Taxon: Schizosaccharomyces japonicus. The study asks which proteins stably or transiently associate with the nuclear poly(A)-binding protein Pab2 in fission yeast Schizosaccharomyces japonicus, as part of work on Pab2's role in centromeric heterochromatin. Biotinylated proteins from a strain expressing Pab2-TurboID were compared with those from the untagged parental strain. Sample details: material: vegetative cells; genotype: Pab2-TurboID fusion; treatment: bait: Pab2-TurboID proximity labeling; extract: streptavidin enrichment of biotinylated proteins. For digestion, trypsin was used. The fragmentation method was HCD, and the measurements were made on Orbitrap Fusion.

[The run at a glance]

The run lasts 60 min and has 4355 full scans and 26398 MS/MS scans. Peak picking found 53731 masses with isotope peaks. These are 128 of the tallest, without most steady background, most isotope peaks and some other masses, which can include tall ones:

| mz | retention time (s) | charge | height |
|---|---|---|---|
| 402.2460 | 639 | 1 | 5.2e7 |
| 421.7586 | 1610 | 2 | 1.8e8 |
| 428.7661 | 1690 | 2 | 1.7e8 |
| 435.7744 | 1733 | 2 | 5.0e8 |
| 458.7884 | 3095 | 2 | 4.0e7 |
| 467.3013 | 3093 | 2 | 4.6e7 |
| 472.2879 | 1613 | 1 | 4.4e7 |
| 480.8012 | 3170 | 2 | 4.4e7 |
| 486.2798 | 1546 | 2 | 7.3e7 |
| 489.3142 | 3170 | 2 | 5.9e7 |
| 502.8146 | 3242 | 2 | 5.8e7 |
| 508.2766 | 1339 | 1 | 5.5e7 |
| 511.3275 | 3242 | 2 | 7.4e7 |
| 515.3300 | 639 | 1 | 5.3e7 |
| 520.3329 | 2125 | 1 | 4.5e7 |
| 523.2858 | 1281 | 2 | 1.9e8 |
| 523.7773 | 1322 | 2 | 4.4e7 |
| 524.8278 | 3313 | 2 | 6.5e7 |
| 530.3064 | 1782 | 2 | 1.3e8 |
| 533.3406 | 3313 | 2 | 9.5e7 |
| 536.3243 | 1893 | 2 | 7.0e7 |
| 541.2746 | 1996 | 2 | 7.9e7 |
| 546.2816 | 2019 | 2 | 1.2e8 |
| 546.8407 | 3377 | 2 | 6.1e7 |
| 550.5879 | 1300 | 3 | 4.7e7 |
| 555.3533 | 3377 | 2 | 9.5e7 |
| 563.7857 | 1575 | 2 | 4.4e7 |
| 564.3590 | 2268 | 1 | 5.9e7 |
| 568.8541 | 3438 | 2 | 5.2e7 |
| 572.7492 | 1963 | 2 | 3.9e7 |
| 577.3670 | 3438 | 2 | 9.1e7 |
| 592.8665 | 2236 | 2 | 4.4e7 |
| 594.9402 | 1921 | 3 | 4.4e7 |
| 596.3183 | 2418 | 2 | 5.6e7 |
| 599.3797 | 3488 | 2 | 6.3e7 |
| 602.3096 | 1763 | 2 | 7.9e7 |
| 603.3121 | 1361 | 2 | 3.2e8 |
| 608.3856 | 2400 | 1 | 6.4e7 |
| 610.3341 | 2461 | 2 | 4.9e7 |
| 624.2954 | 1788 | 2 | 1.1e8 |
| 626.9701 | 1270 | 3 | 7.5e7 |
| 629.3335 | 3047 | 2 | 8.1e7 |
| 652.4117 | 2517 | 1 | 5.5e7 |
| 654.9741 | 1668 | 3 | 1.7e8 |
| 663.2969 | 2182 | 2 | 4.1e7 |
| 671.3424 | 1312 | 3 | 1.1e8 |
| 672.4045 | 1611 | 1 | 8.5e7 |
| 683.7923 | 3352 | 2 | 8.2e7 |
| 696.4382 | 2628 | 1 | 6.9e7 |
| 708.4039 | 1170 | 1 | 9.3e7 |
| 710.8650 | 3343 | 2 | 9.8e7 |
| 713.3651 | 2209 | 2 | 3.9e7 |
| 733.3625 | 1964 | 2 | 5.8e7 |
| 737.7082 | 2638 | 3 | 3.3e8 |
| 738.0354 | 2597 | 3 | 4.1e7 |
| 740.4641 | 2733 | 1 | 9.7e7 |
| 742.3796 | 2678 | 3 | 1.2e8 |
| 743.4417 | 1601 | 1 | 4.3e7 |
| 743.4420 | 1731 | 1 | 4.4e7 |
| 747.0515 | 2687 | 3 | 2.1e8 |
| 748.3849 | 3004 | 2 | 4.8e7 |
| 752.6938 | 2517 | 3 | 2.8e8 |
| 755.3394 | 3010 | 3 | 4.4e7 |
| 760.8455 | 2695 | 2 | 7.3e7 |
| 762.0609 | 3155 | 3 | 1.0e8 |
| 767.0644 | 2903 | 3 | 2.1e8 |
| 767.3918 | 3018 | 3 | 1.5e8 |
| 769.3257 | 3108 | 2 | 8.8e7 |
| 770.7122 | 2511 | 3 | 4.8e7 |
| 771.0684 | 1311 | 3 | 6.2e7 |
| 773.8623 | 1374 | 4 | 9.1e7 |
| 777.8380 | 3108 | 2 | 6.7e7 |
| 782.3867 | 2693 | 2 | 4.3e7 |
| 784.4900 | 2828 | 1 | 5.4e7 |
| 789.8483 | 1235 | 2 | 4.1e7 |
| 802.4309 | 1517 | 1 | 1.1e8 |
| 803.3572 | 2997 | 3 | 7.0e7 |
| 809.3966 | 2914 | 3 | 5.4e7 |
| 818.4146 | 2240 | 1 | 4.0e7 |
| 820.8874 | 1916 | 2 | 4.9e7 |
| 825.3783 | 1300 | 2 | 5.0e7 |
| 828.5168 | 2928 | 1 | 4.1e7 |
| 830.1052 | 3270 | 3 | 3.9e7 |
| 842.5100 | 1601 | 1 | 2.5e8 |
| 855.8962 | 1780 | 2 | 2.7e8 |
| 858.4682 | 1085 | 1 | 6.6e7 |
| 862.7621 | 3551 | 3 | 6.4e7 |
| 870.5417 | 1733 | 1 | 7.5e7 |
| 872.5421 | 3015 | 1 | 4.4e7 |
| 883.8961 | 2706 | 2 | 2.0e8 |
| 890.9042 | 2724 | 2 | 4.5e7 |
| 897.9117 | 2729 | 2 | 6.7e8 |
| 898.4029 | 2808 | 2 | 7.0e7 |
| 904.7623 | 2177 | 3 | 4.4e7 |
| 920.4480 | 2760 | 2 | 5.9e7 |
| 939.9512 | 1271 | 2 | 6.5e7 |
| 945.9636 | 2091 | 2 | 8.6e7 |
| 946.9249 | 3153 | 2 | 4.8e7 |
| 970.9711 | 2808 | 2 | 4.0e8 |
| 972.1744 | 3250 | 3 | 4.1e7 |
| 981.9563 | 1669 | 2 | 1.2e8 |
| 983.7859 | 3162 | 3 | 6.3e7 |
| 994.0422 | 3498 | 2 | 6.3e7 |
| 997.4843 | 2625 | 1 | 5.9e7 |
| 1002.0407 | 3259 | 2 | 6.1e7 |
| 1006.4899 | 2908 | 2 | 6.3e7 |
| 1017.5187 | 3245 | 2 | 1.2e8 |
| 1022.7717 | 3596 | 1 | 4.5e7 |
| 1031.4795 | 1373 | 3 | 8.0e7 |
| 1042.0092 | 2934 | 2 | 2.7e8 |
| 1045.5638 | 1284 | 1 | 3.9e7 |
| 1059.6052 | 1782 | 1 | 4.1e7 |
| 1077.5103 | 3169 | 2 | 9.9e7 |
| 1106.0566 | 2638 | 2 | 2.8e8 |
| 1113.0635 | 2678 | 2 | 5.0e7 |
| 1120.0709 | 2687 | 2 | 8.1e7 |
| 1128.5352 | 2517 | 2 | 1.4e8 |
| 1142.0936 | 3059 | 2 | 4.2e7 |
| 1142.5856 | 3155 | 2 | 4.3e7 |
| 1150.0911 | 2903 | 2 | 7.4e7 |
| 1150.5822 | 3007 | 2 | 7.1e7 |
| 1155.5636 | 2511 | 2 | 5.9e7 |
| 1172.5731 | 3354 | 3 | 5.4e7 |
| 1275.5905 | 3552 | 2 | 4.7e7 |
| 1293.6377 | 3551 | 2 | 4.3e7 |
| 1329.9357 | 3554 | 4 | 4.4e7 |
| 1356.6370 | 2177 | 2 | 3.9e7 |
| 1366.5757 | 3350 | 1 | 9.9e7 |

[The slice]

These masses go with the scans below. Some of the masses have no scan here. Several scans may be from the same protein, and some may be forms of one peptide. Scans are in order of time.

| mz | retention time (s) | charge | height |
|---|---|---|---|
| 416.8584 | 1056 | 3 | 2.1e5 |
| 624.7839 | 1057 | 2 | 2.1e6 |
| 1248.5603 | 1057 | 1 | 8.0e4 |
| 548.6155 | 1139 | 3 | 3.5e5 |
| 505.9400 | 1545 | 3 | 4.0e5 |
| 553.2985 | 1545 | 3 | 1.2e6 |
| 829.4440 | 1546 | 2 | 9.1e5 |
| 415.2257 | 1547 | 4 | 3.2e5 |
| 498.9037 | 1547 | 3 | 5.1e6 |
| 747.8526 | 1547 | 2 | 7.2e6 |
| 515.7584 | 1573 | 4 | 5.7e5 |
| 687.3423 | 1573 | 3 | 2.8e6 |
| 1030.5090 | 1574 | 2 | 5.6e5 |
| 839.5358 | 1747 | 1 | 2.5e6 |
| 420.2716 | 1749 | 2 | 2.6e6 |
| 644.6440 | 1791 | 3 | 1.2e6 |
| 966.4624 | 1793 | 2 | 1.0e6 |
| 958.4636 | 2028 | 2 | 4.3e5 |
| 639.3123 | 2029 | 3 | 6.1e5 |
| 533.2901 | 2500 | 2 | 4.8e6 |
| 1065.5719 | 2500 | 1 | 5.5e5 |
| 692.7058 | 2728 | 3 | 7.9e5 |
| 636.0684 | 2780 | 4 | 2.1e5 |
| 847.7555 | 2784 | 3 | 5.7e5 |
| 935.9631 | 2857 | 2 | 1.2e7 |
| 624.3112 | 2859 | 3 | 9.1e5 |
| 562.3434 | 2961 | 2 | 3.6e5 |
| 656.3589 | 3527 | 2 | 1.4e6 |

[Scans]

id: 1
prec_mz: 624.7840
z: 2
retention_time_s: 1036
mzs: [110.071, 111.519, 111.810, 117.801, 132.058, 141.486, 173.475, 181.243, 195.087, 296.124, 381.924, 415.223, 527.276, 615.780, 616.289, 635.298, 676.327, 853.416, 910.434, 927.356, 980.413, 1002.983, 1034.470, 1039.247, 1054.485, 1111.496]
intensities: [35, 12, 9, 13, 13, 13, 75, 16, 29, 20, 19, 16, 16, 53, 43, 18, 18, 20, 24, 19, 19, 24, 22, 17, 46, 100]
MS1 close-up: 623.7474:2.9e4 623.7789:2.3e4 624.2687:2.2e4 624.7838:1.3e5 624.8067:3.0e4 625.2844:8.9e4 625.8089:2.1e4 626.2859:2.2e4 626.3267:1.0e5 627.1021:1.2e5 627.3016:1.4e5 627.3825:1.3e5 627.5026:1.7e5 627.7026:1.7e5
Interpretation: HGGSGSSVEEFR
Match probability: 0.85
Other candidates: none
Protein: Fructose-bisphosphate aldolase (SJAG_01310, B6K0B6)
Fragment matches:
- 110.071: imm. H
- 195.087: b2
- 615.780: prec-H2O 2+
- 853.416: y7
- 910.434: y8
- 980.413: y9-NH3
- 1054.485: y10
- 1111.496: y11

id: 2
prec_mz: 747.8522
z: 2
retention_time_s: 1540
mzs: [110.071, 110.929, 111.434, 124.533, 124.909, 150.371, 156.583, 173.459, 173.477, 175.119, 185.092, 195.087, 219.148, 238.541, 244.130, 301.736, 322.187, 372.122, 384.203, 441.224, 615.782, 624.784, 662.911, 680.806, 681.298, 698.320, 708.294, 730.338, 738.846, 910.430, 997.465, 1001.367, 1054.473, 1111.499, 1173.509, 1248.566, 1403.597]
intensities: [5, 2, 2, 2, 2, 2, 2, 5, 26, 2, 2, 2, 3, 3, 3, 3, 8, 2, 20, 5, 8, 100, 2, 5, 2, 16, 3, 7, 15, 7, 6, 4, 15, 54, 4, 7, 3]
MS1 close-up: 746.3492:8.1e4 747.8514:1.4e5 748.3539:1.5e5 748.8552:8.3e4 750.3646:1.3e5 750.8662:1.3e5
Compared with scan 1, this peptide measures about 246.14 Da heavier. The peaks in common include that scan's y8, y10 and y11. Moved by the same mass: scan 1's b2 to 441.224 (b4 here).
Interpretation: VFHGGSGSSVEEFR
Match probability: 0.99
Other candidates: none
Protein: Fructose-bisphosphate aldolase (SJAG_01310, B6K0B6)
Fragment matches:
- 110.071: imm. H
- 175.119: y1
- 195.087: internal HG
- 219.148: a2
- 322.187: y2
- 384.203: b3
- 441.224: b4
- 615.782: y12-H2O 2+
- 624.784: y12 2+
- 698.320: y13 2+
- 738.846: prec-H2O 2+
- 910.430: y8
- 997.465: y9
- 1054.473: y10
- 1111.499: y11
- 1173.509: b12
- 1248.566: y12

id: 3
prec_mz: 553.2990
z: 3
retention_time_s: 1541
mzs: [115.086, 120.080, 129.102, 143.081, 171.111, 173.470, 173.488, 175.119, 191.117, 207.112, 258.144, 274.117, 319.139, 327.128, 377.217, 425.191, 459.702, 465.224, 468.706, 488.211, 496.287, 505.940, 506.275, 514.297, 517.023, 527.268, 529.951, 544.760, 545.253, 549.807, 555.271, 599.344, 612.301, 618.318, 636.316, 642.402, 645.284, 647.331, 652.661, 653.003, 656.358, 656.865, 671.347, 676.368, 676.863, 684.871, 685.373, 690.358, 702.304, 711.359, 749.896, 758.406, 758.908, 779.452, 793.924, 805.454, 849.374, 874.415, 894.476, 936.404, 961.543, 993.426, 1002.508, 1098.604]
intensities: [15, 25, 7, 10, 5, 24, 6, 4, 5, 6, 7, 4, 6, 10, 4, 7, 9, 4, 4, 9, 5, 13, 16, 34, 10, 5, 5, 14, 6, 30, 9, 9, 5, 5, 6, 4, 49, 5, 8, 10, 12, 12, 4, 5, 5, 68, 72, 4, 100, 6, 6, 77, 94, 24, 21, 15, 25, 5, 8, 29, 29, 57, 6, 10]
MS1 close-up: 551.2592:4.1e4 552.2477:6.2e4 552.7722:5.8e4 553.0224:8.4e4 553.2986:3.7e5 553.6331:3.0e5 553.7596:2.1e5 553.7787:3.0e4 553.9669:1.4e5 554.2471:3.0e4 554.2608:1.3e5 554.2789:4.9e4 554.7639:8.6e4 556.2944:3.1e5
Interpretation: AAFGNVHGVYKPGNVK
Match probability: 0.99
Other candidates: none
Protein: Fructose-bisphosphate aldolase (SJAG_01310, B6K0B6)
Fragment matches:
- 115.086: a2
- 120.080: imm. F
- 129.102: y1-H2O
- 143.081: b2
- 319.139: internal FGN
- 505.940: y14 3+
- 506.275: y14 3+ 13C
- 514.297: y5
- 549.807: y10 2+
- 599.344: y11 2+
- 656.358: y12 2+
- 656.865: y12 2+ 13C
- 684.871: y13 2+
- 685.373: y13 2+ 13C
- 749.896: y14-NH3 2+
- 758.406: y14 2+
- 758.908: y14 2+ 13C
- 793.924: y15 2+
- 805.454: y7
- 961.543: y9
- 1098.604: y10

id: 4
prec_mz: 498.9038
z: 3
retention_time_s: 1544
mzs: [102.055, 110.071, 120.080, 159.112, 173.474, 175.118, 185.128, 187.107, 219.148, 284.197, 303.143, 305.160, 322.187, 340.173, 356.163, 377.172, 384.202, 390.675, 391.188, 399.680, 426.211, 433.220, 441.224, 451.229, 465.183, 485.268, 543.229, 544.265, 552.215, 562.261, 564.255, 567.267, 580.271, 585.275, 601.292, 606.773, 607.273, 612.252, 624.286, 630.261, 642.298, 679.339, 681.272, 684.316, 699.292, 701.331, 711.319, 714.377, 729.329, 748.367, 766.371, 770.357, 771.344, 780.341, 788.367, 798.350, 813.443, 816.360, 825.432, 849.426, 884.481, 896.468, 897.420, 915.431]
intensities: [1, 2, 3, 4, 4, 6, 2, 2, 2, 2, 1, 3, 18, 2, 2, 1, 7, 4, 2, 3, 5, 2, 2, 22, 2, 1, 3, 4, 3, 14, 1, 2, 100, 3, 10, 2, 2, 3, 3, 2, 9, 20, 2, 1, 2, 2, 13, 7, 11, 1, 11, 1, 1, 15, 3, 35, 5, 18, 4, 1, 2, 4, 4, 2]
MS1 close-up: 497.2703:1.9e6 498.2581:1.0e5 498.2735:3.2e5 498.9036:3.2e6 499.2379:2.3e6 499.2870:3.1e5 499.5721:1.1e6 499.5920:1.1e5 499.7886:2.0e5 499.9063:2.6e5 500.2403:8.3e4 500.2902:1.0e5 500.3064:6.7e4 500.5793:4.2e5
Same neutral mass as scan 2, in a different charge state and at about the same time. Shared peaks include scan 2's b3, b4, y1 and y2.
Interpretation: VFHGGSGSSVEEFR
Match probability: 0.99
Other candidates: none
Protein: Fructose-bisphosphate aldolase (SJAG_01310, B6K0B6)
Fragment matches:
- 102.055: imm. E
- 110.071: imm. H
- 120.080: imm. F
- 159.112: internal SV-CO
- 175.118: y1
- 187.107: internal SV
- 219.148: a2
- 305.160: y2-NH3
- 322.187: y2
- 340.173: y5 2+
- 356.163: b8-H2O 2+
- 384.202: b3
- 399.680: b9-H2O 2+
- 433.220: y3-H2O
- 441.224: b4
- 451.229: y3
- 562.261: y4-H2O
- 567.267: b6-H2O
- 580.271: y4
- 585.275: b6
- 624.286: b7-H2O
- 642.298: b7
- 679.339: y5
- 701.331: a8
- 711.319: b8-H2O
- 729.329: b8
- 748.367: y6-H2O
- 766.371: y6
- 788.367: a9
- 798.350: b9-H2O
- 816.360: b9
- 897.420: b10-H2O
- 915.431: b10

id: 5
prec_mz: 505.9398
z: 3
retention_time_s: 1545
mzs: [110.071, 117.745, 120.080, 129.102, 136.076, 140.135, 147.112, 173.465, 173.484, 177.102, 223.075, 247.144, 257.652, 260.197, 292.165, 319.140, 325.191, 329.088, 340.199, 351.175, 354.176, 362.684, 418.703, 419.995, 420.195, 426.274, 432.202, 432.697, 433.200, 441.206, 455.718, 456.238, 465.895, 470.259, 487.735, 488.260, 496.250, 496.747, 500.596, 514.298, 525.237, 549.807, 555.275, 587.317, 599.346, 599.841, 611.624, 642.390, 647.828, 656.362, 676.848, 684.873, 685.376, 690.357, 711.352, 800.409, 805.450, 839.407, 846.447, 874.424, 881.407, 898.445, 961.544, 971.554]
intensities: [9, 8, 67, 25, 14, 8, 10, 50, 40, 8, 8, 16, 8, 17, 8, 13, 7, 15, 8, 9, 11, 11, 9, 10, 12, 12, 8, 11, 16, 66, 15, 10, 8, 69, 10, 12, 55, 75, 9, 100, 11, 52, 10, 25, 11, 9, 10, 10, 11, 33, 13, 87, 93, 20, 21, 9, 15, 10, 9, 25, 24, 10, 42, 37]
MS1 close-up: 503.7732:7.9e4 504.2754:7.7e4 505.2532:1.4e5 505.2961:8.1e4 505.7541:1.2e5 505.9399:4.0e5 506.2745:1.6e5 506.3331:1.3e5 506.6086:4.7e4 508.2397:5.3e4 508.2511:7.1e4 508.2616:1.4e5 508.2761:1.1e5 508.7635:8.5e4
Compared with scan 3, the neutral mass is about 142.08 Da lighter. The two peak together, so the shorter may have broken off the longer in the ion source. The peaks in common include scan 3's y5, y7, y9, y10 2+, y11 2+, y12 2+ and y13 2+.
Interpretation: FGNVHGVYKPGNVK
Match probability: 0.99
Other candidates: none
Protein: Fructose-bisphosphate aldolase (SJAG_01310, B6K0B6)
Fragment matches:
- 110.071: imm. H
- 120.080: imm. F
- 129.102: y1-H2O
- 136.076: imm. Y
- 147.112: y1
- 177.102: a2
- 257.652: y5 2+
- 319.140: b3
- 351.175: internal NVH
- 514.298: y5
- 549.807: y10 2+
- 555.275: b5
- 599.346: y11 2+
- 642.390: y6
- 656.362: y12 2+
- 676.848: b13-NH3 2+
- 684.873: y13 2+
- 685.376: y13 2+ 13C
- 711.352: b7
- 805.450: y7
- 874.424: b8
- 961.544: y9

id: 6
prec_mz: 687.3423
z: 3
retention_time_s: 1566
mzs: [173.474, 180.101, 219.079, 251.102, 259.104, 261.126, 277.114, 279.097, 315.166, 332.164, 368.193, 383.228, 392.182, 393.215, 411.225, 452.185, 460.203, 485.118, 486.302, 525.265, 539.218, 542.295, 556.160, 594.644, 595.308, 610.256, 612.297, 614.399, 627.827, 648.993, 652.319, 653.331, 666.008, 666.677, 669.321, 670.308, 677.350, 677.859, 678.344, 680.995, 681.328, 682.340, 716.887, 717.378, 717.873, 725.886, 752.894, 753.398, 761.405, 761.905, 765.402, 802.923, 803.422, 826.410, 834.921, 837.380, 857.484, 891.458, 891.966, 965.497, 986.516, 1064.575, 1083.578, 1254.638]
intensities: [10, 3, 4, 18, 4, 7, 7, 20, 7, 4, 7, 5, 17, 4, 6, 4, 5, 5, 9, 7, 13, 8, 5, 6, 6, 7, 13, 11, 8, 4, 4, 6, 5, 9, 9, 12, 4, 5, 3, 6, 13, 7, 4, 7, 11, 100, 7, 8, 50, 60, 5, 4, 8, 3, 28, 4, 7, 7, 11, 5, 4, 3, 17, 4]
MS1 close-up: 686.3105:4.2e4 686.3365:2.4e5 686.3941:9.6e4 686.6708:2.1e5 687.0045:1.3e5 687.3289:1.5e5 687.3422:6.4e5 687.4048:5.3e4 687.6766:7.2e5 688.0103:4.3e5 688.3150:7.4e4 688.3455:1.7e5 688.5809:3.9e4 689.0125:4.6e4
Interpretation: DYLM(ox)APVGNPEGADKPNKK
Match probability: 0.99
Other candidates: none
Protein: Fructose-bisphosphate aldolase (SJAG_01310, B6K0B6)
Fragment matches:
- 219.079: internal M(ox)A
- 251.102: a2
- 261.126: internal LM(ox)
- 279.097: b2
- 315.166: internal ADK
- 332.164: internal LM(ox)A
- 368.193: internal PVGN
- 392.182: b3
- 486.302: y4
- 539.218: b4
- 542.295: y10 2+
- 594.644: y17 3+
- 610.256: b5
- 614.399: y5
- 627.827: y12 2+
- 666.008: prec-CH4SO 3+
- 677.350: y13 2+
- 716.887: y14-H2O 2+
- 717.378: y14-NH3 2+
- 725.886: y14 2+
- 752.894: y15-NH3 2+
- 753.398: y15-NH3 2+ 13C
- 761.405: y15 2+
- 761.905: y15 2+ 13C
- 802.923: y16-CH4SO 2+
- 803.422: y16-CH4SO 2+ 13C
- 826.410: y16-NH3 2+
- 834.921: y16 2+
- 857.484: y8
- 891.458: y17 2+
- 891.966: y17 2+ 13C
- 986.516: y9
- 1083.578: y10
- 1254.638: y12

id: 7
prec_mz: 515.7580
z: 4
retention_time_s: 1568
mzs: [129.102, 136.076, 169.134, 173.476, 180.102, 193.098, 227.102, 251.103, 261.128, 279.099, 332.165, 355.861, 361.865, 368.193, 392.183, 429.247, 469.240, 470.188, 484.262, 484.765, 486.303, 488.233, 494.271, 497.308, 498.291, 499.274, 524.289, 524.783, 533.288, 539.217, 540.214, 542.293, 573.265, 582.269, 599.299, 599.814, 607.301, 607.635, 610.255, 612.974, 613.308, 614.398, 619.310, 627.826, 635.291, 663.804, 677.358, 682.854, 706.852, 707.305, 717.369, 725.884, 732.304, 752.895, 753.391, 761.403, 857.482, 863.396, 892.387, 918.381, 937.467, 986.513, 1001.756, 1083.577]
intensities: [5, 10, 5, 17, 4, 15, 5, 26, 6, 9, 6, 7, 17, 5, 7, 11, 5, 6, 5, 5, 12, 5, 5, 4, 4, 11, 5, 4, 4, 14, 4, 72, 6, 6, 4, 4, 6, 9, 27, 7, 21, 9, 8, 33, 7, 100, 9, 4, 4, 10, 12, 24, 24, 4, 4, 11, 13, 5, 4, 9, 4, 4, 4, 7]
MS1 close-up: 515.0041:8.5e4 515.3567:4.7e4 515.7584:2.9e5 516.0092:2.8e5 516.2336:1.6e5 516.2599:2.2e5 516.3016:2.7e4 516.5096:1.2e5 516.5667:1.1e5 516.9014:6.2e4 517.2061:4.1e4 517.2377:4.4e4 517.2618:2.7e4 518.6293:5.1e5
The same neutral mass as scan 6, in a different charge state and at about the same time. Shared peaks include scan 6's y5, y8, y10, y10 2+, y12 2+, y13 2+, y14 2+ and y15 2+.
Interpretation: DYLM(ox)APVGNPEGADKPNKK
Match probability: 0.99
Other candidates: none
Protein: Fructose-bisphosphate aldolase (SJAG_01310, B6K0B6)
Fragment matches:
- 129.102: y1-H2O
- 136.076: imm. Y
- 227.102: internal PE
- 251.103: a2
- 261.128: internal LM(ox)
- 279.099: b2
- 332.165: internal LM(ox)A
- 361.865: y10 3+
- 368.193: internal PVGN
- 392.183: b3
- 429.247: y8 2+
- 470.188: internal PEGAD
- 484.262: y14 3+
- 484.765: y9-H2O 2+
- 486.303: y4
- 533.288: y10-H2O 2+
- 539.217: b4
- 542.293: y10 2+
- 610.255: b5
- 614.398: y5
- 619.310: y12-NH3 2+
- 627.826: y12 2+
- 677.358: y13 2+
- 707.305: b6
- 717.369: y14-NH3 2+
- 725.884: y14 2+
- 752.895: y15-NH3 2+
- 753.391: y15-NH3 2+ 13C
- 761.403: y15 2+
- 857.482: y8
- 863.396: b8
- 1083.577: y10

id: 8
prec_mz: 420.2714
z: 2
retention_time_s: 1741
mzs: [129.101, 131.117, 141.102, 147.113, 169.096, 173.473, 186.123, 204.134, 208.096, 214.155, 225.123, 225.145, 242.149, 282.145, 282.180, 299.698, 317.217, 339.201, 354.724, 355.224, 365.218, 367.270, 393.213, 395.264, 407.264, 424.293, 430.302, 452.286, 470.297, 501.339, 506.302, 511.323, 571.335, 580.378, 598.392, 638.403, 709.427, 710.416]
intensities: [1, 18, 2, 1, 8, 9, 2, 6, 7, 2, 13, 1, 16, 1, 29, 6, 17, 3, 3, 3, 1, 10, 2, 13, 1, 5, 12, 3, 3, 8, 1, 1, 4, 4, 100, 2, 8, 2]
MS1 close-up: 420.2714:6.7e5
Interpretation: LQPALLGK
Match probability: 0.99
Other candidates: none
Protein: Fructose-bisphosphate aldolase (SJAG_01310, B6K0B6)
Fragment matches:
- 129.101: y1-H2O
- 141.102: internal PA-CO
- 147.113: y1
- 169.096: internal PA
- 186.123: y2-H2O
- 204.134: y2
- 214.155: a2
- 225.123: b2-NH3
- 242.149: b2
- 282.180: internal PAL
- 299.698: y6 2+
- 317.217: y3
- 339.201: b3
- 393.213: b4-NH3
- 395.264: internal PALL
- 430.302: y4
- 452.286: internal PALLG
- 501.339: y5
- 506.302: b5-NH3
- 598.392: y6
- 709.427: y7-NH3

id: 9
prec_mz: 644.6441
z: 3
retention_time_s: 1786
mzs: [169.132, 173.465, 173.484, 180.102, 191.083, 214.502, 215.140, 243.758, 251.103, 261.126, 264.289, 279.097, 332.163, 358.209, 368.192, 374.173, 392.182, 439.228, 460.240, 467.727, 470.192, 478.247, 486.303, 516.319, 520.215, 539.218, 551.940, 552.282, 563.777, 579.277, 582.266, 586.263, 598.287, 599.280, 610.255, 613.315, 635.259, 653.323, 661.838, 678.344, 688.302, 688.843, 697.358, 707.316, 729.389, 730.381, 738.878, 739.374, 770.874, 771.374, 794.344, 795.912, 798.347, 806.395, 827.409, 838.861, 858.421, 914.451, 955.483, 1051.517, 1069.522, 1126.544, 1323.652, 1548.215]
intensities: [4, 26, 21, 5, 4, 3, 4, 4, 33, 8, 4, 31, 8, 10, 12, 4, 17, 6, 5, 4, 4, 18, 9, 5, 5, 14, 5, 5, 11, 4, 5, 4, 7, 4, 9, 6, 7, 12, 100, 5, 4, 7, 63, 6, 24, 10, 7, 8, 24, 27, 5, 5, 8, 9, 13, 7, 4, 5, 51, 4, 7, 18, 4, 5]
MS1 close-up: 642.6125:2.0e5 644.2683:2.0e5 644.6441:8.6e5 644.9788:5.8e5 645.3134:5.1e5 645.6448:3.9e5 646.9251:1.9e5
Relative to scan 7, the neutral mass is about 128.09 Da lighter. Recurring here: that scan's b2, b3, b4 and b5. Shifted by that mass, divided by the ion's charge: scan 7's y4 to 358.209 (y3 here), y5 to 486.303 (y4 here), y8 to 729.389 (y7 here), y10 to 955.483 (y9 here), y10 2+ to 478.247 (y9 2+ here).
Interpretation: DYLM(ox)APVGNPEGADKPNK
Match probability: 0.99
Other candidates: none
Protein: Fructose-bisphosphate aldolase (SJAG_01310, B6K0B6)
Fragment matches:
- 251.103: a2
- 261.126: internal LM(ox)
- 279.097: b2
- 332.163: internal LM(ox)A
- 358.209: y3
- 368.192: internal PVGN
- 374.173: b3-H2O
- 392.182: b3
- 478.247: y9 2+
- 486.303: y4
- 539.218: b4
- 563.777: y11 2+
- 598.287: internal PEGADK
- 610.255: b5
- 613.315: y12 2+
- 653.323: y13-NH3 2+
- 661.838: y13 2+
- 688.843: y14-NH3 2+
- 697.358: y14 2+
- 729.389: y7
- 738.878: y15-CH4SO 2+
- 739.374: y15-CH4SO 2+ 13C
- 770.874: y15 2+
- 771.374: y15 2+ 13C
- 827.409: y16 2+
- 955.483: y9
- 1051.517: y10-H2O
- 1069.522: y10
- 1126.544: y11

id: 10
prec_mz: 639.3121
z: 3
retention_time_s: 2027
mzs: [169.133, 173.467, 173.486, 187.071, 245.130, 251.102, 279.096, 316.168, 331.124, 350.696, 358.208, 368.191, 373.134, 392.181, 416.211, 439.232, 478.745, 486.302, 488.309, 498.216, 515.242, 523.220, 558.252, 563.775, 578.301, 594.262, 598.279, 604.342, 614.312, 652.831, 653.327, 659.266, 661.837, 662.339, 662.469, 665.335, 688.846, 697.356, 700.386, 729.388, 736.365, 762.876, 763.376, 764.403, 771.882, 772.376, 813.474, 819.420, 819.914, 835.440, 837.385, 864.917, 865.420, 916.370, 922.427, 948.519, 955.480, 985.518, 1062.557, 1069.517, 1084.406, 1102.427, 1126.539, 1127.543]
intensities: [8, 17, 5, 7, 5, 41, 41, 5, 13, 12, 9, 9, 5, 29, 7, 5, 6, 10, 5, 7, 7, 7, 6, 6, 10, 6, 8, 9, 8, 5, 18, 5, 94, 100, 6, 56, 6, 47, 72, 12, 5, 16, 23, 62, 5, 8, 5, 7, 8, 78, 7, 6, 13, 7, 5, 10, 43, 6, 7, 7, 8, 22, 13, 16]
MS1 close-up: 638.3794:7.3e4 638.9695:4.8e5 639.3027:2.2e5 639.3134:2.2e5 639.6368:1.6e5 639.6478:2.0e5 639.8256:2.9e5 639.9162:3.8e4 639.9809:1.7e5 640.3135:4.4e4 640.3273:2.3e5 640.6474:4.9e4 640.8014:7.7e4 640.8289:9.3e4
Relative to scan 9, the neutral mass is about 16.00 Da lighter. Shared peaks include scan 9's y4, y7, y9, y10, y11, y11 2+, y13 2+ and y14 2+. Shifted by that mass, divided by the ion's charge: scan 9's b4 to 523.220, b5 to 594.262, y15 2+ to 762.876, y16 2+ to 819.420.
Interpretation: DYLMAPVGNPEGADKPNK
Match probability: 0.99
Other candidates: none
Protein: Fructose-bisphosphate aldolase (SJAG_01310, B6K0B6)
Fragment matches:
- 251.102: a2
- 279.096: b2
- 316.168: internal LMA
- 358.208: y3
- 368.191: internal PVGN
- 373.134: internal EGAD
- 392.181: b3
- 486.302: y4
- 523.220: b4
- 563.775: y11 2+
- 594.262: b5
- 598.279: internal PEGADK
- 652.831: y13-H2O 2+
- 653.327: y13-NH3 2+
- 661.837: y13 2+
- 662.339: y13 2+ 13C
- 688.846: y14-NH3 2+
- 697.356: y14 2+
- 729.388: y7
- 762.876: y15 2+
- 763.376: y15 2+ 13C
- 772.376: b7-H2O
- 819.420: y16 2+
- 955.480: y9
- 1069.517: y10
- 1126.539: y11
- 1127.543: y11 13C

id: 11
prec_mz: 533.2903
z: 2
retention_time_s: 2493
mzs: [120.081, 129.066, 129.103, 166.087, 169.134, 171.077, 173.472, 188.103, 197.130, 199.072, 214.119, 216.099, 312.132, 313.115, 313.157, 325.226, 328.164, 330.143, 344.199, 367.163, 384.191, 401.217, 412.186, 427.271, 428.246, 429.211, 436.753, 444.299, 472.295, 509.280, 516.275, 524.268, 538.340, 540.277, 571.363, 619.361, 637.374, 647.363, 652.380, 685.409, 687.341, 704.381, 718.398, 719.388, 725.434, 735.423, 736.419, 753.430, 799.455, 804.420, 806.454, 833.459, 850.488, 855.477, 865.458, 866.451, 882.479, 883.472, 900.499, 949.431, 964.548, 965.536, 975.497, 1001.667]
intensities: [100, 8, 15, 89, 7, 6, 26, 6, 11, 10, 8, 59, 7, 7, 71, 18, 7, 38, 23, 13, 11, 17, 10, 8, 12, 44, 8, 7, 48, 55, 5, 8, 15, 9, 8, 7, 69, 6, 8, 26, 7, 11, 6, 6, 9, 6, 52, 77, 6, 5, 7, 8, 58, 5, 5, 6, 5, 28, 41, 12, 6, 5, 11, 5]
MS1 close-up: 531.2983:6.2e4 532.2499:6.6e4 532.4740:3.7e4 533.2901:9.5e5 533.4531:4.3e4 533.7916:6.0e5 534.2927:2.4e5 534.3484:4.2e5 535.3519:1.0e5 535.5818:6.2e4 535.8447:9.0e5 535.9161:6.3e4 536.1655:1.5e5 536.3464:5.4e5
Interpretation: TNNVKPVFF
Match probability: 0.99
Other candidates: none
Protein: Fructose-bisphosphate aldolase (SJAG_01310, B6K0B6)
Fragment matches:
- 120.081: imm. F
- 166.087: y1
- 169.134: internal PV-CO
- 188.103: a2
- 197.130: internal PV
- 199.072: b2-NH3
- 214.119: internal NV
- 216.099: b2
- 312.132: b3-H2O
- 313.115: b3-NH3
- 313.157: y2
- 325.226: internal VKP
- 328.164: internal NNV
- 330.143: b3
- 344.199: internal PVF
- 401.217: a4
- 412.186: b4-NH3
- 429.211: b4
- 472.295: internal KPVF
- 509.280: y4
- 540.277: b5-NH3
- 637.374: y5
- 725.434: a7
- 735.423: b7-H2O
- 753.430: b7
- 833.459: y7-NH3
- 850.488: y7
- 883.472: b8-NH3
- 900.499: b8

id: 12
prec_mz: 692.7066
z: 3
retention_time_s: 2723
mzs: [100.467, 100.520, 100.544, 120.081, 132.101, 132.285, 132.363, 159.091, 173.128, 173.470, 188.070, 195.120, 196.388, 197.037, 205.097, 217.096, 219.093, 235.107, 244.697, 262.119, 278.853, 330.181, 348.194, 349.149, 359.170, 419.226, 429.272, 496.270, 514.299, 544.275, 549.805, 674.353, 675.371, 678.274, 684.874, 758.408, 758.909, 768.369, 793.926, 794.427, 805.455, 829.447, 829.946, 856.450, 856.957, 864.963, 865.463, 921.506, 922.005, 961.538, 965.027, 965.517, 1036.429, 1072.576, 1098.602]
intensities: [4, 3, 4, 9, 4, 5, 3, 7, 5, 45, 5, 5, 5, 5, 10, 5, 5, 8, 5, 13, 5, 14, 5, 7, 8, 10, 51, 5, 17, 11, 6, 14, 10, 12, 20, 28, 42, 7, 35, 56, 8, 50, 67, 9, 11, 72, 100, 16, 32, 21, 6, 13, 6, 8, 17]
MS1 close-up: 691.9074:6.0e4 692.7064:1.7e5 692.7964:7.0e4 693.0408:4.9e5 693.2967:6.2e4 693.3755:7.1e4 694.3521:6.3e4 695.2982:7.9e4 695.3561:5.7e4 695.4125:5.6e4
Relative to scan 3, the neutral mass is about 418.22 Da heavier. The peaks in common include scan 3's y5, y7, y9, y10, y10 2+, y13 2+, y14 2+ and y15 2+.
Interpretation: FSIAAAFGNVHGVYKPGNVK
Match probability: 0.99
Other candidates: none
Protein: Fructose-bisphosphate aldolase (SJAG_01310, B6K0B6)
Fragment matches:
- 120.081: imm. F
- 217.096: b2-H2O
- 235.107: b2
- 330.181: b3-H2O
- 348.194: b3
- 419.226: b4
- 514.299: y5
- 549.805: y10 2+
- 684.874: y13 2+
- 758.408: y14 2+
- 758.909: y14 2+ 13C
- 793.926: y15 2+
- 794.427: y15 2+ 13C
- 805.455: y7
- 829.447: y16 2+
- 829.946: y16 2+ 13C
- 856.450: y17-NH3 2+
- 856.957: y17-NH3 2+ 13C
- 864.963: y17 2+
- 865.463: y17 2+ 13C
- 921.506: y18 2+
- 922.005: y18 2+ 13C
- 961.538: y9
- 965.027: y19 2+
- 965.517: b19 2+
- 1098.602: y10

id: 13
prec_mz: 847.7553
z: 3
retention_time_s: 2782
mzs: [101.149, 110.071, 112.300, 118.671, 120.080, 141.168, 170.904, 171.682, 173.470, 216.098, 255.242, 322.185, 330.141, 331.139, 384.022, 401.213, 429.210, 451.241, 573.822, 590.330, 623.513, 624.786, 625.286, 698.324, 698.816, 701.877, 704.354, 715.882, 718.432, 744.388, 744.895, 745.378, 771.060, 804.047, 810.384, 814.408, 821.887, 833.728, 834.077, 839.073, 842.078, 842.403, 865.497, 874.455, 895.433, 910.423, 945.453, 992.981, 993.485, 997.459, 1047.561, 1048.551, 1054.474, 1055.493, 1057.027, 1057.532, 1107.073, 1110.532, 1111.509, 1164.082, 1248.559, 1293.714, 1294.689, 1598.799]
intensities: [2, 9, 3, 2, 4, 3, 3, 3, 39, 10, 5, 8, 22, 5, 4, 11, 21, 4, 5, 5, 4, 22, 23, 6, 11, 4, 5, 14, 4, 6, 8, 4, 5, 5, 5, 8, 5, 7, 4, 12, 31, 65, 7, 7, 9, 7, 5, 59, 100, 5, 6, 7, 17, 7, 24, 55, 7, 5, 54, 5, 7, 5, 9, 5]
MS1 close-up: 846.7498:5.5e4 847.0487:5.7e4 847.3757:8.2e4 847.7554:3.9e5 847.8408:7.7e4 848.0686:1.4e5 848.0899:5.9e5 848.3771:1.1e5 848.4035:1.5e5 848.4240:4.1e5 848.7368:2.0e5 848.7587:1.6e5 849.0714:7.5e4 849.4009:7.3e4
Relative to scan 2, the neutral mass is about 1046.55 Da heavier. Recurring here: scan 2's y2, y8, y9, y10, y11, y12, y12 2+ and y13 2+.
Interpretation: TNNVKPVFFVFHGGSGSSVEEFR
Match probability: 0.99
Other candidates: none
Protein: Fructose-bisphosphate aldolase (SJAG_01310, B6K0B6)
Fragment matches:
- 110.071: imm. H
- 120.080: imm. F
- 216.098: b2
- 322.185: y2
- 330.141: b3
- 401.213: a4
- 429.210: b4
- 573.822: b10 2+
- 590.330: internal PVFFV
- 624.786: y12 2+
- 625.286: y12 2+ 13C
- 698.324: y13 2+
- 715.882: b12 2+
- 744.388: b13 2+
- 744.895: b13 2+ 13C
- 842.078: prec-NH3 3+
- 910.423: y8
- 992.981: y18 2+
- 993.485: y18 2+ 13C
- 997.459: y9
- 1047.561: b9
- 1054.474: y10
- 1057.027: y19 2+
- 1057.532: y19 2+ 13C
- 1110.532: b21 2+
- 1111.509: y11
- 1248.559: y12
- 1293.714: b11

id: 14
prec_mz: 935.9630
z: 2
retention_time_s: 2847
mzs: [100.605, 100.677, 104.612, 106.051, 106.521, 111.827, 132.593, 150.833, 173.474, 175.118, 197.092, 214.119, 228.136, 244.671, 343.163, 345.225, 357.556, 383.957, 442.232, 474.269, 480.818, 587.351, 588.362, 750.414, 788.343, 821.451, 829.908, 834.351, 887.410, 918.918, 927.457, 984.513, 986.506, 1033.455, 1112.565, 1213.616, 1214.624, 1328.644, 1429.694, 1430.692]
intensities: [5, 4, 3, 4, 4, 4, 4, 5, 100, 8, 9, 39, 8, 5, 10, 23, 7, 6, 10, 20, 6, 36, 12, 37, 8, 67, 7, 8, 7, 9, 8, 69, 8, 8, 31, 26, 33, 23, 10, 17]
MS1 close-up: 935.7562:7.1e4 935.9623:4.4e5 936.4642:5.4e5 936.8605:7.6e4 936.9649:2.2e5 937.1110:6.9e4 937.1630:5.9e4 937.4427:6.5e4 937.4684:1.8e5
Interpretation: VNLDTDTQYAYLEGIR
Match probability: 0.99
Other candidates: none
Protein: Fructose-bisphosphate aldolase (SJAG_01310, B6K0B6)
Fragment matches:
- 175.118: y1
- 197.092: b2-NH3
- 214.119: b2
- 228.136: internal NL
- 343.163: internal NLD
- 345.225: y3
- 442.232: b4
- 474.269: y4
- 587.351: y5
- 750.414: y6
- 821.451: y7
- 887.410: b8
- 927.457: prec-NH3 2+
- 984.513: y8
- 1033.455: b9-NH3
- 1112.565: y9
- 1213.616: y10
- 1214.624: y10 13C
- 1328.644: y11
- 1429.694: y12
- 1430.692: y12 13C

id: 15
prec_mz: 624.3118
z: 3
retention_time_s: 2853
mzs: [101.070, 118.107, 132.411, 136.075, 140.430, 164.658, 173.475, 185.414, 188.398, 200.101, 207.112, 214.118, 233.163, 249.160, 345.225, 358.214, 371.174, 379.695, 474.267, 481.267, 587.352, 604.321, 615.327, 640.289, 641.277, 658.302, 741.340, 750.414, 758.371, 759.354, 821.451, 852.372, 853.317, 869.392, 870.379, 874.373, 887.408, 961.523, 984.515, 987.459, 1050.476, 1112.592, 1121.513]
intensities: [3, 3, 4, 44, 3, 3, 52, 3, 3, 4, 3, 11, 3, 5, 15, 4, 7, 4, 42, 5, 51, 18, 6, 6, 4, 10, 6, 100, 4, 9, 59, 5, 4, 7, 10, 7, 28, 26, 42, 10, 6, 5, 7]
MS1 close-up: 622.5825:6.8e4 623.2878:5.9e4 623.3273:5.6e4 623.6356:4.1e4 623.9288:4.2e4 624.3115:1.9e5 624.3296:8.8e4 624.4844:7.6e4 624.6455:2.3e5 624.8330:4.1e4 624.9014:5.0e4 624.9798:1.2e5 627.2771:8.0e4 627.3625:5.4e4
Same neutral mass as scan 14, in a different charge state and at about the same time. Recurring here: that scan's b2, b8, y3, y4, y5, y6, y7 and y8.
Interpretation: VNLDTDTQYAYLEGIR
Match probability: 0.99
Other candidates: none
Protein: Fructose-bisphosphate aldolase (SJAG_01310, B6K0B6)
Fragment matches:
- 101.070: imm. Q
- 136.075: imm. Y
- 214.118: b2
- 345.225: y3
- 474.267: y4
- 587.352: y5
- 640.289: b6-H2O
- 641.277: b6-NH3
- 658.302: b6
- 741.340: b7-H2O
- 750.414: y6
- 759.354: b7
- 821.451: y7
- 869.392: b8-H2O
- 870.379: b8-NH3
- 887.408: b8
- 984.515: y8
- 1050.476: b9
- 1121.513: b10

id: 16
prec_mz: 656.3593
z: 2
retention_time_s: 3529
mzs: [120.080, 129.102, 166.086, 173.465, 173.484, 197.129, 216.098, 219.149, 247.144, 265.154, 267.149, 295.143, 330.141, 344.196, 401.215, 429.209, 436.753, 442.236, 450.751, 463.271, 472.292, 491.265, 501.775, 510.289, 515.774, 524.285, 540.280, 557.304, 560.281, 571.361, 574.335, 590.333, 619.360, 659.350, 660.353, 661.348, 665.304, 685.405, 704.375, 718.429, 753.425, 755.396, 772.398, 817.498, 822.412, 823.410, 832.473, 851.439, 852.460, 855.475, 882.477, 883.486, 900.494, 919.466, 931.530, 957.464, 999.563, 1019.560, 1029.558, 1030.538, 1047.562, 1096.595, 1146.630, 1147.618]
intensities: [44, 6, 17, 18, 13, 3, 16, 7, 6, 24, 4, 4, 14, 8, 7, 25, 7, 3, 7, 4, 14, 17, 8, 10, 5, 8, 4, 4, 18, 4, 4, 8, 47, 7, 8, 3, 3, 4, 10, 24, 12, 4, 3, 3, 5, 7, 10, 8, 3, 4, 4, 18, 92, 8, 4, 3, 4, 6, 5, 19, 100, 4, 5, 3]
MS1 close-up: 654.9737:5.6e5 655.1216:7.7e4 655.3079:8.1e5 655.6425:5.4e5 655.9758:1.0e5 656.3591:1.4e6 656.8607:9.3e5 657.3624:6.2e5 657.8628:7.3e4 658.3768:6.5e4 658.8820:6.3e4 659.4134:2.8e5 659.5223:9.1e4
Compared with scan 11, this peptide measures about 246.14 Da heavier. Shared peaks include that scan's b2, b3, b4, b7, b8 and y1.
Interpretation: TNNVKPVFFVF
Match probability: 0.99
Other candidates: none
Protein: Fructose-bisphosphate aldolase (SJAG_01310, B6K0B6)
Fragment matches:
- 120.080: imm. F
- 166.086: y1
- 197.129: internal PV
- 216.098: b2
- 247.144: y2-H2O
- 265.154: y2
- 267.149: internal FF-CO
- 295.143: internal FF
- 330.141: b3
- 344.196: internal PVF
- 401.215: a4
- 429.209: b4
- 442.236: b8-NH3 2+
- 450.751: b8 2+
- 472.292: internal KPVF
- 491.265: internal PVFF
- 515.774: b9-NH3 2+
- 524.285: b9 2+
- 540.280: b5-NH3
- 557.304: b5
- 590.333: internal PVFFV
- 753.425: b7
- 882.477: b8-H2O
- 900.494: b8
- 1029.558: b9-H2O
- 1030.538: b9-NH3
- 1047.562: b9
- 1146.630: b10

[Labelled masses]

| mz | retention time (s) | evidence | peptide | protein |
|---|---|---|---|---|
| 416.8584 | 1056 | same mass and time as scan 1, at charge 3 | HGGSGSSVEEFR | Fructose-bisphosphate aldolase (B6K0B6) |
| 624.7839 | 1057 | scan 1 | HGGSGSSVEEFR | Fructose-bisphosphate aldolase (B6K0B6) |
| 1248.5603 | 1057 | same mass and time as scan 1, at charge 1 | HGGSGSSVEEFR | Fructose-bisphosphate aldolase (B6K0B6) |
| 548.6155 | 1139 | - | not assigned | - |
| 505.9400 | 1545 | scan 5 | FGNVHGVYKPGNVK | Fructose-bisphosphate aldolase (B6K0B6) |
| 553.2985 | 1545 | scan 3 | AAFGNVHGVYKPGNVK | Fructose-bisphosphate aldolase (B6K0B6) |
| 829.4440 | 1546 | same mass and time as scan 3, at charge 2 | AAFGNVHGVYKPGNVK | Fructose-bisphosphate aldolase (B6K0B6) |
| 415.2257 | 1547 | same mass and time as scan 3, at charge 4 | AAFGNVHGVYKPGNVK | Fructose-bisphosphate aldolase (B6K0B6) |
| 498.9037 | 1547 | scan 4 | VFHGGSGSSVEEFR | Fructose-bisphosphate aldolase (B6K0B6) |
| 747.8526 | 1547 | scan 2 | VFHGGSGSSVEEFR | Fructose-bisphosphate aldolase (B6K0B6) |
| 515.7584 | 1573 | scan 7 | DYLM(ox)APVGNPEGADKPNKK | Fructose-bisphosphate aldolase (B6K0B6) |
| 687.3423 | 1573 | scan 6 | DYLM(ox)APVGNPEGADKPNKK | Fructose-bisphosphate aldolase (B6K0B6) |
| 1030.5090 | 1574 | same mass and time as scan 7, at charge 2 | DYLM(ox)APVGNPEGADKPNKK | Fructose-bisphosphate aldolase (B6K0B6) |
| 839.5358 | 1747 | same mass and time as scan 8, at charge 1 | LQPALLGK | Fructose-bisphosphate aldolase (B6K0B6) |
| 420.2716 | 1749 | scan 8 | LQPALLGK | Fructose-bisphosphate aldolase (B6K0B6) |
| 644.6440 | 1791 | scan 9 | DYLM(ox)APVGNPEGADKPNK | Fructose-bisphosphate aldolase (B6K0B6) |
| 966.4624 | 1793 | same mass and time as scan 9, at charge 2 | DYLM(ox)APVGNPEGADKPNK | Fructose-bisphosphate aldolase (B6K0B6) |
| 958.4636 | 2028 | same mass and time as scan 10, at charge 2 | DYLMAPVGNPEGADKPNK | Fructose-bisphosphate aldolase (B6K0B6) |
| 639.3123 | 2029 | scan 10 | DYLMAPVGNPEGADKPNK | Fructose-bisphosphate aldolase (B6K0B6) |
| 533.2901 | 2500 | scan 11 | TNNVKPVFF | Fructose-bisphosphate aldolase (B6K0B6) |
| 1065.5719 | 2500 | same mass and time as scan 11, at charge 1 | TNNVKPVFF | Fructose-bisphosphate aldolase (B6K0B6) |
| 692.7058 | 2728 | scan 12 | FSIAAAFGNVHGVYKPGNVK | Fructose-bisphosphate aldolase (B6K0B6) |
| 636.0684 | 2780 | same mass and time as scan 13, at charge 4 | TNNVKPVFFVFHGGSGSSVEEFR | Fructose-bisphosphate aldolase (B6K0B6) |
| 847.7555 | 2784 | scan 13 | TNNVKPVFFVFHGGSGSSVEEFR | Fructose-bisphosphate aldolase (B6K0B6) |
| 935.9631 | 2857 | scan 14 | VNLDTDTQYAYLEGIR | Fructose-bisphosphate aldolase (B6K0B6) |
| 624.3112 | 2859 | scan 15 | VNLDTDTQYAYLEGIR | Fructose-bisphosphate aldolase (B6K0B6) |
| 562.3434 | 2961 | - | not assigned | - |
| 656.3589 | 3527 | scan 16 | TNNVKPVFFVF | Fructose-bisphosphate aldolase (B6K0B6) |

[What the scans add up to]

- Scans 1, 2, 3, 4, 5, 6, 7, 8, 9, 10, 11, 12, 13, 14, 15 and 16: 12 peptides of Fructose-bisphosphate aldolase (SJAG_01310, B6K0B6). These scans cover residues 215-242, 253-275, 285-300 and 308-326 of its 358 residues.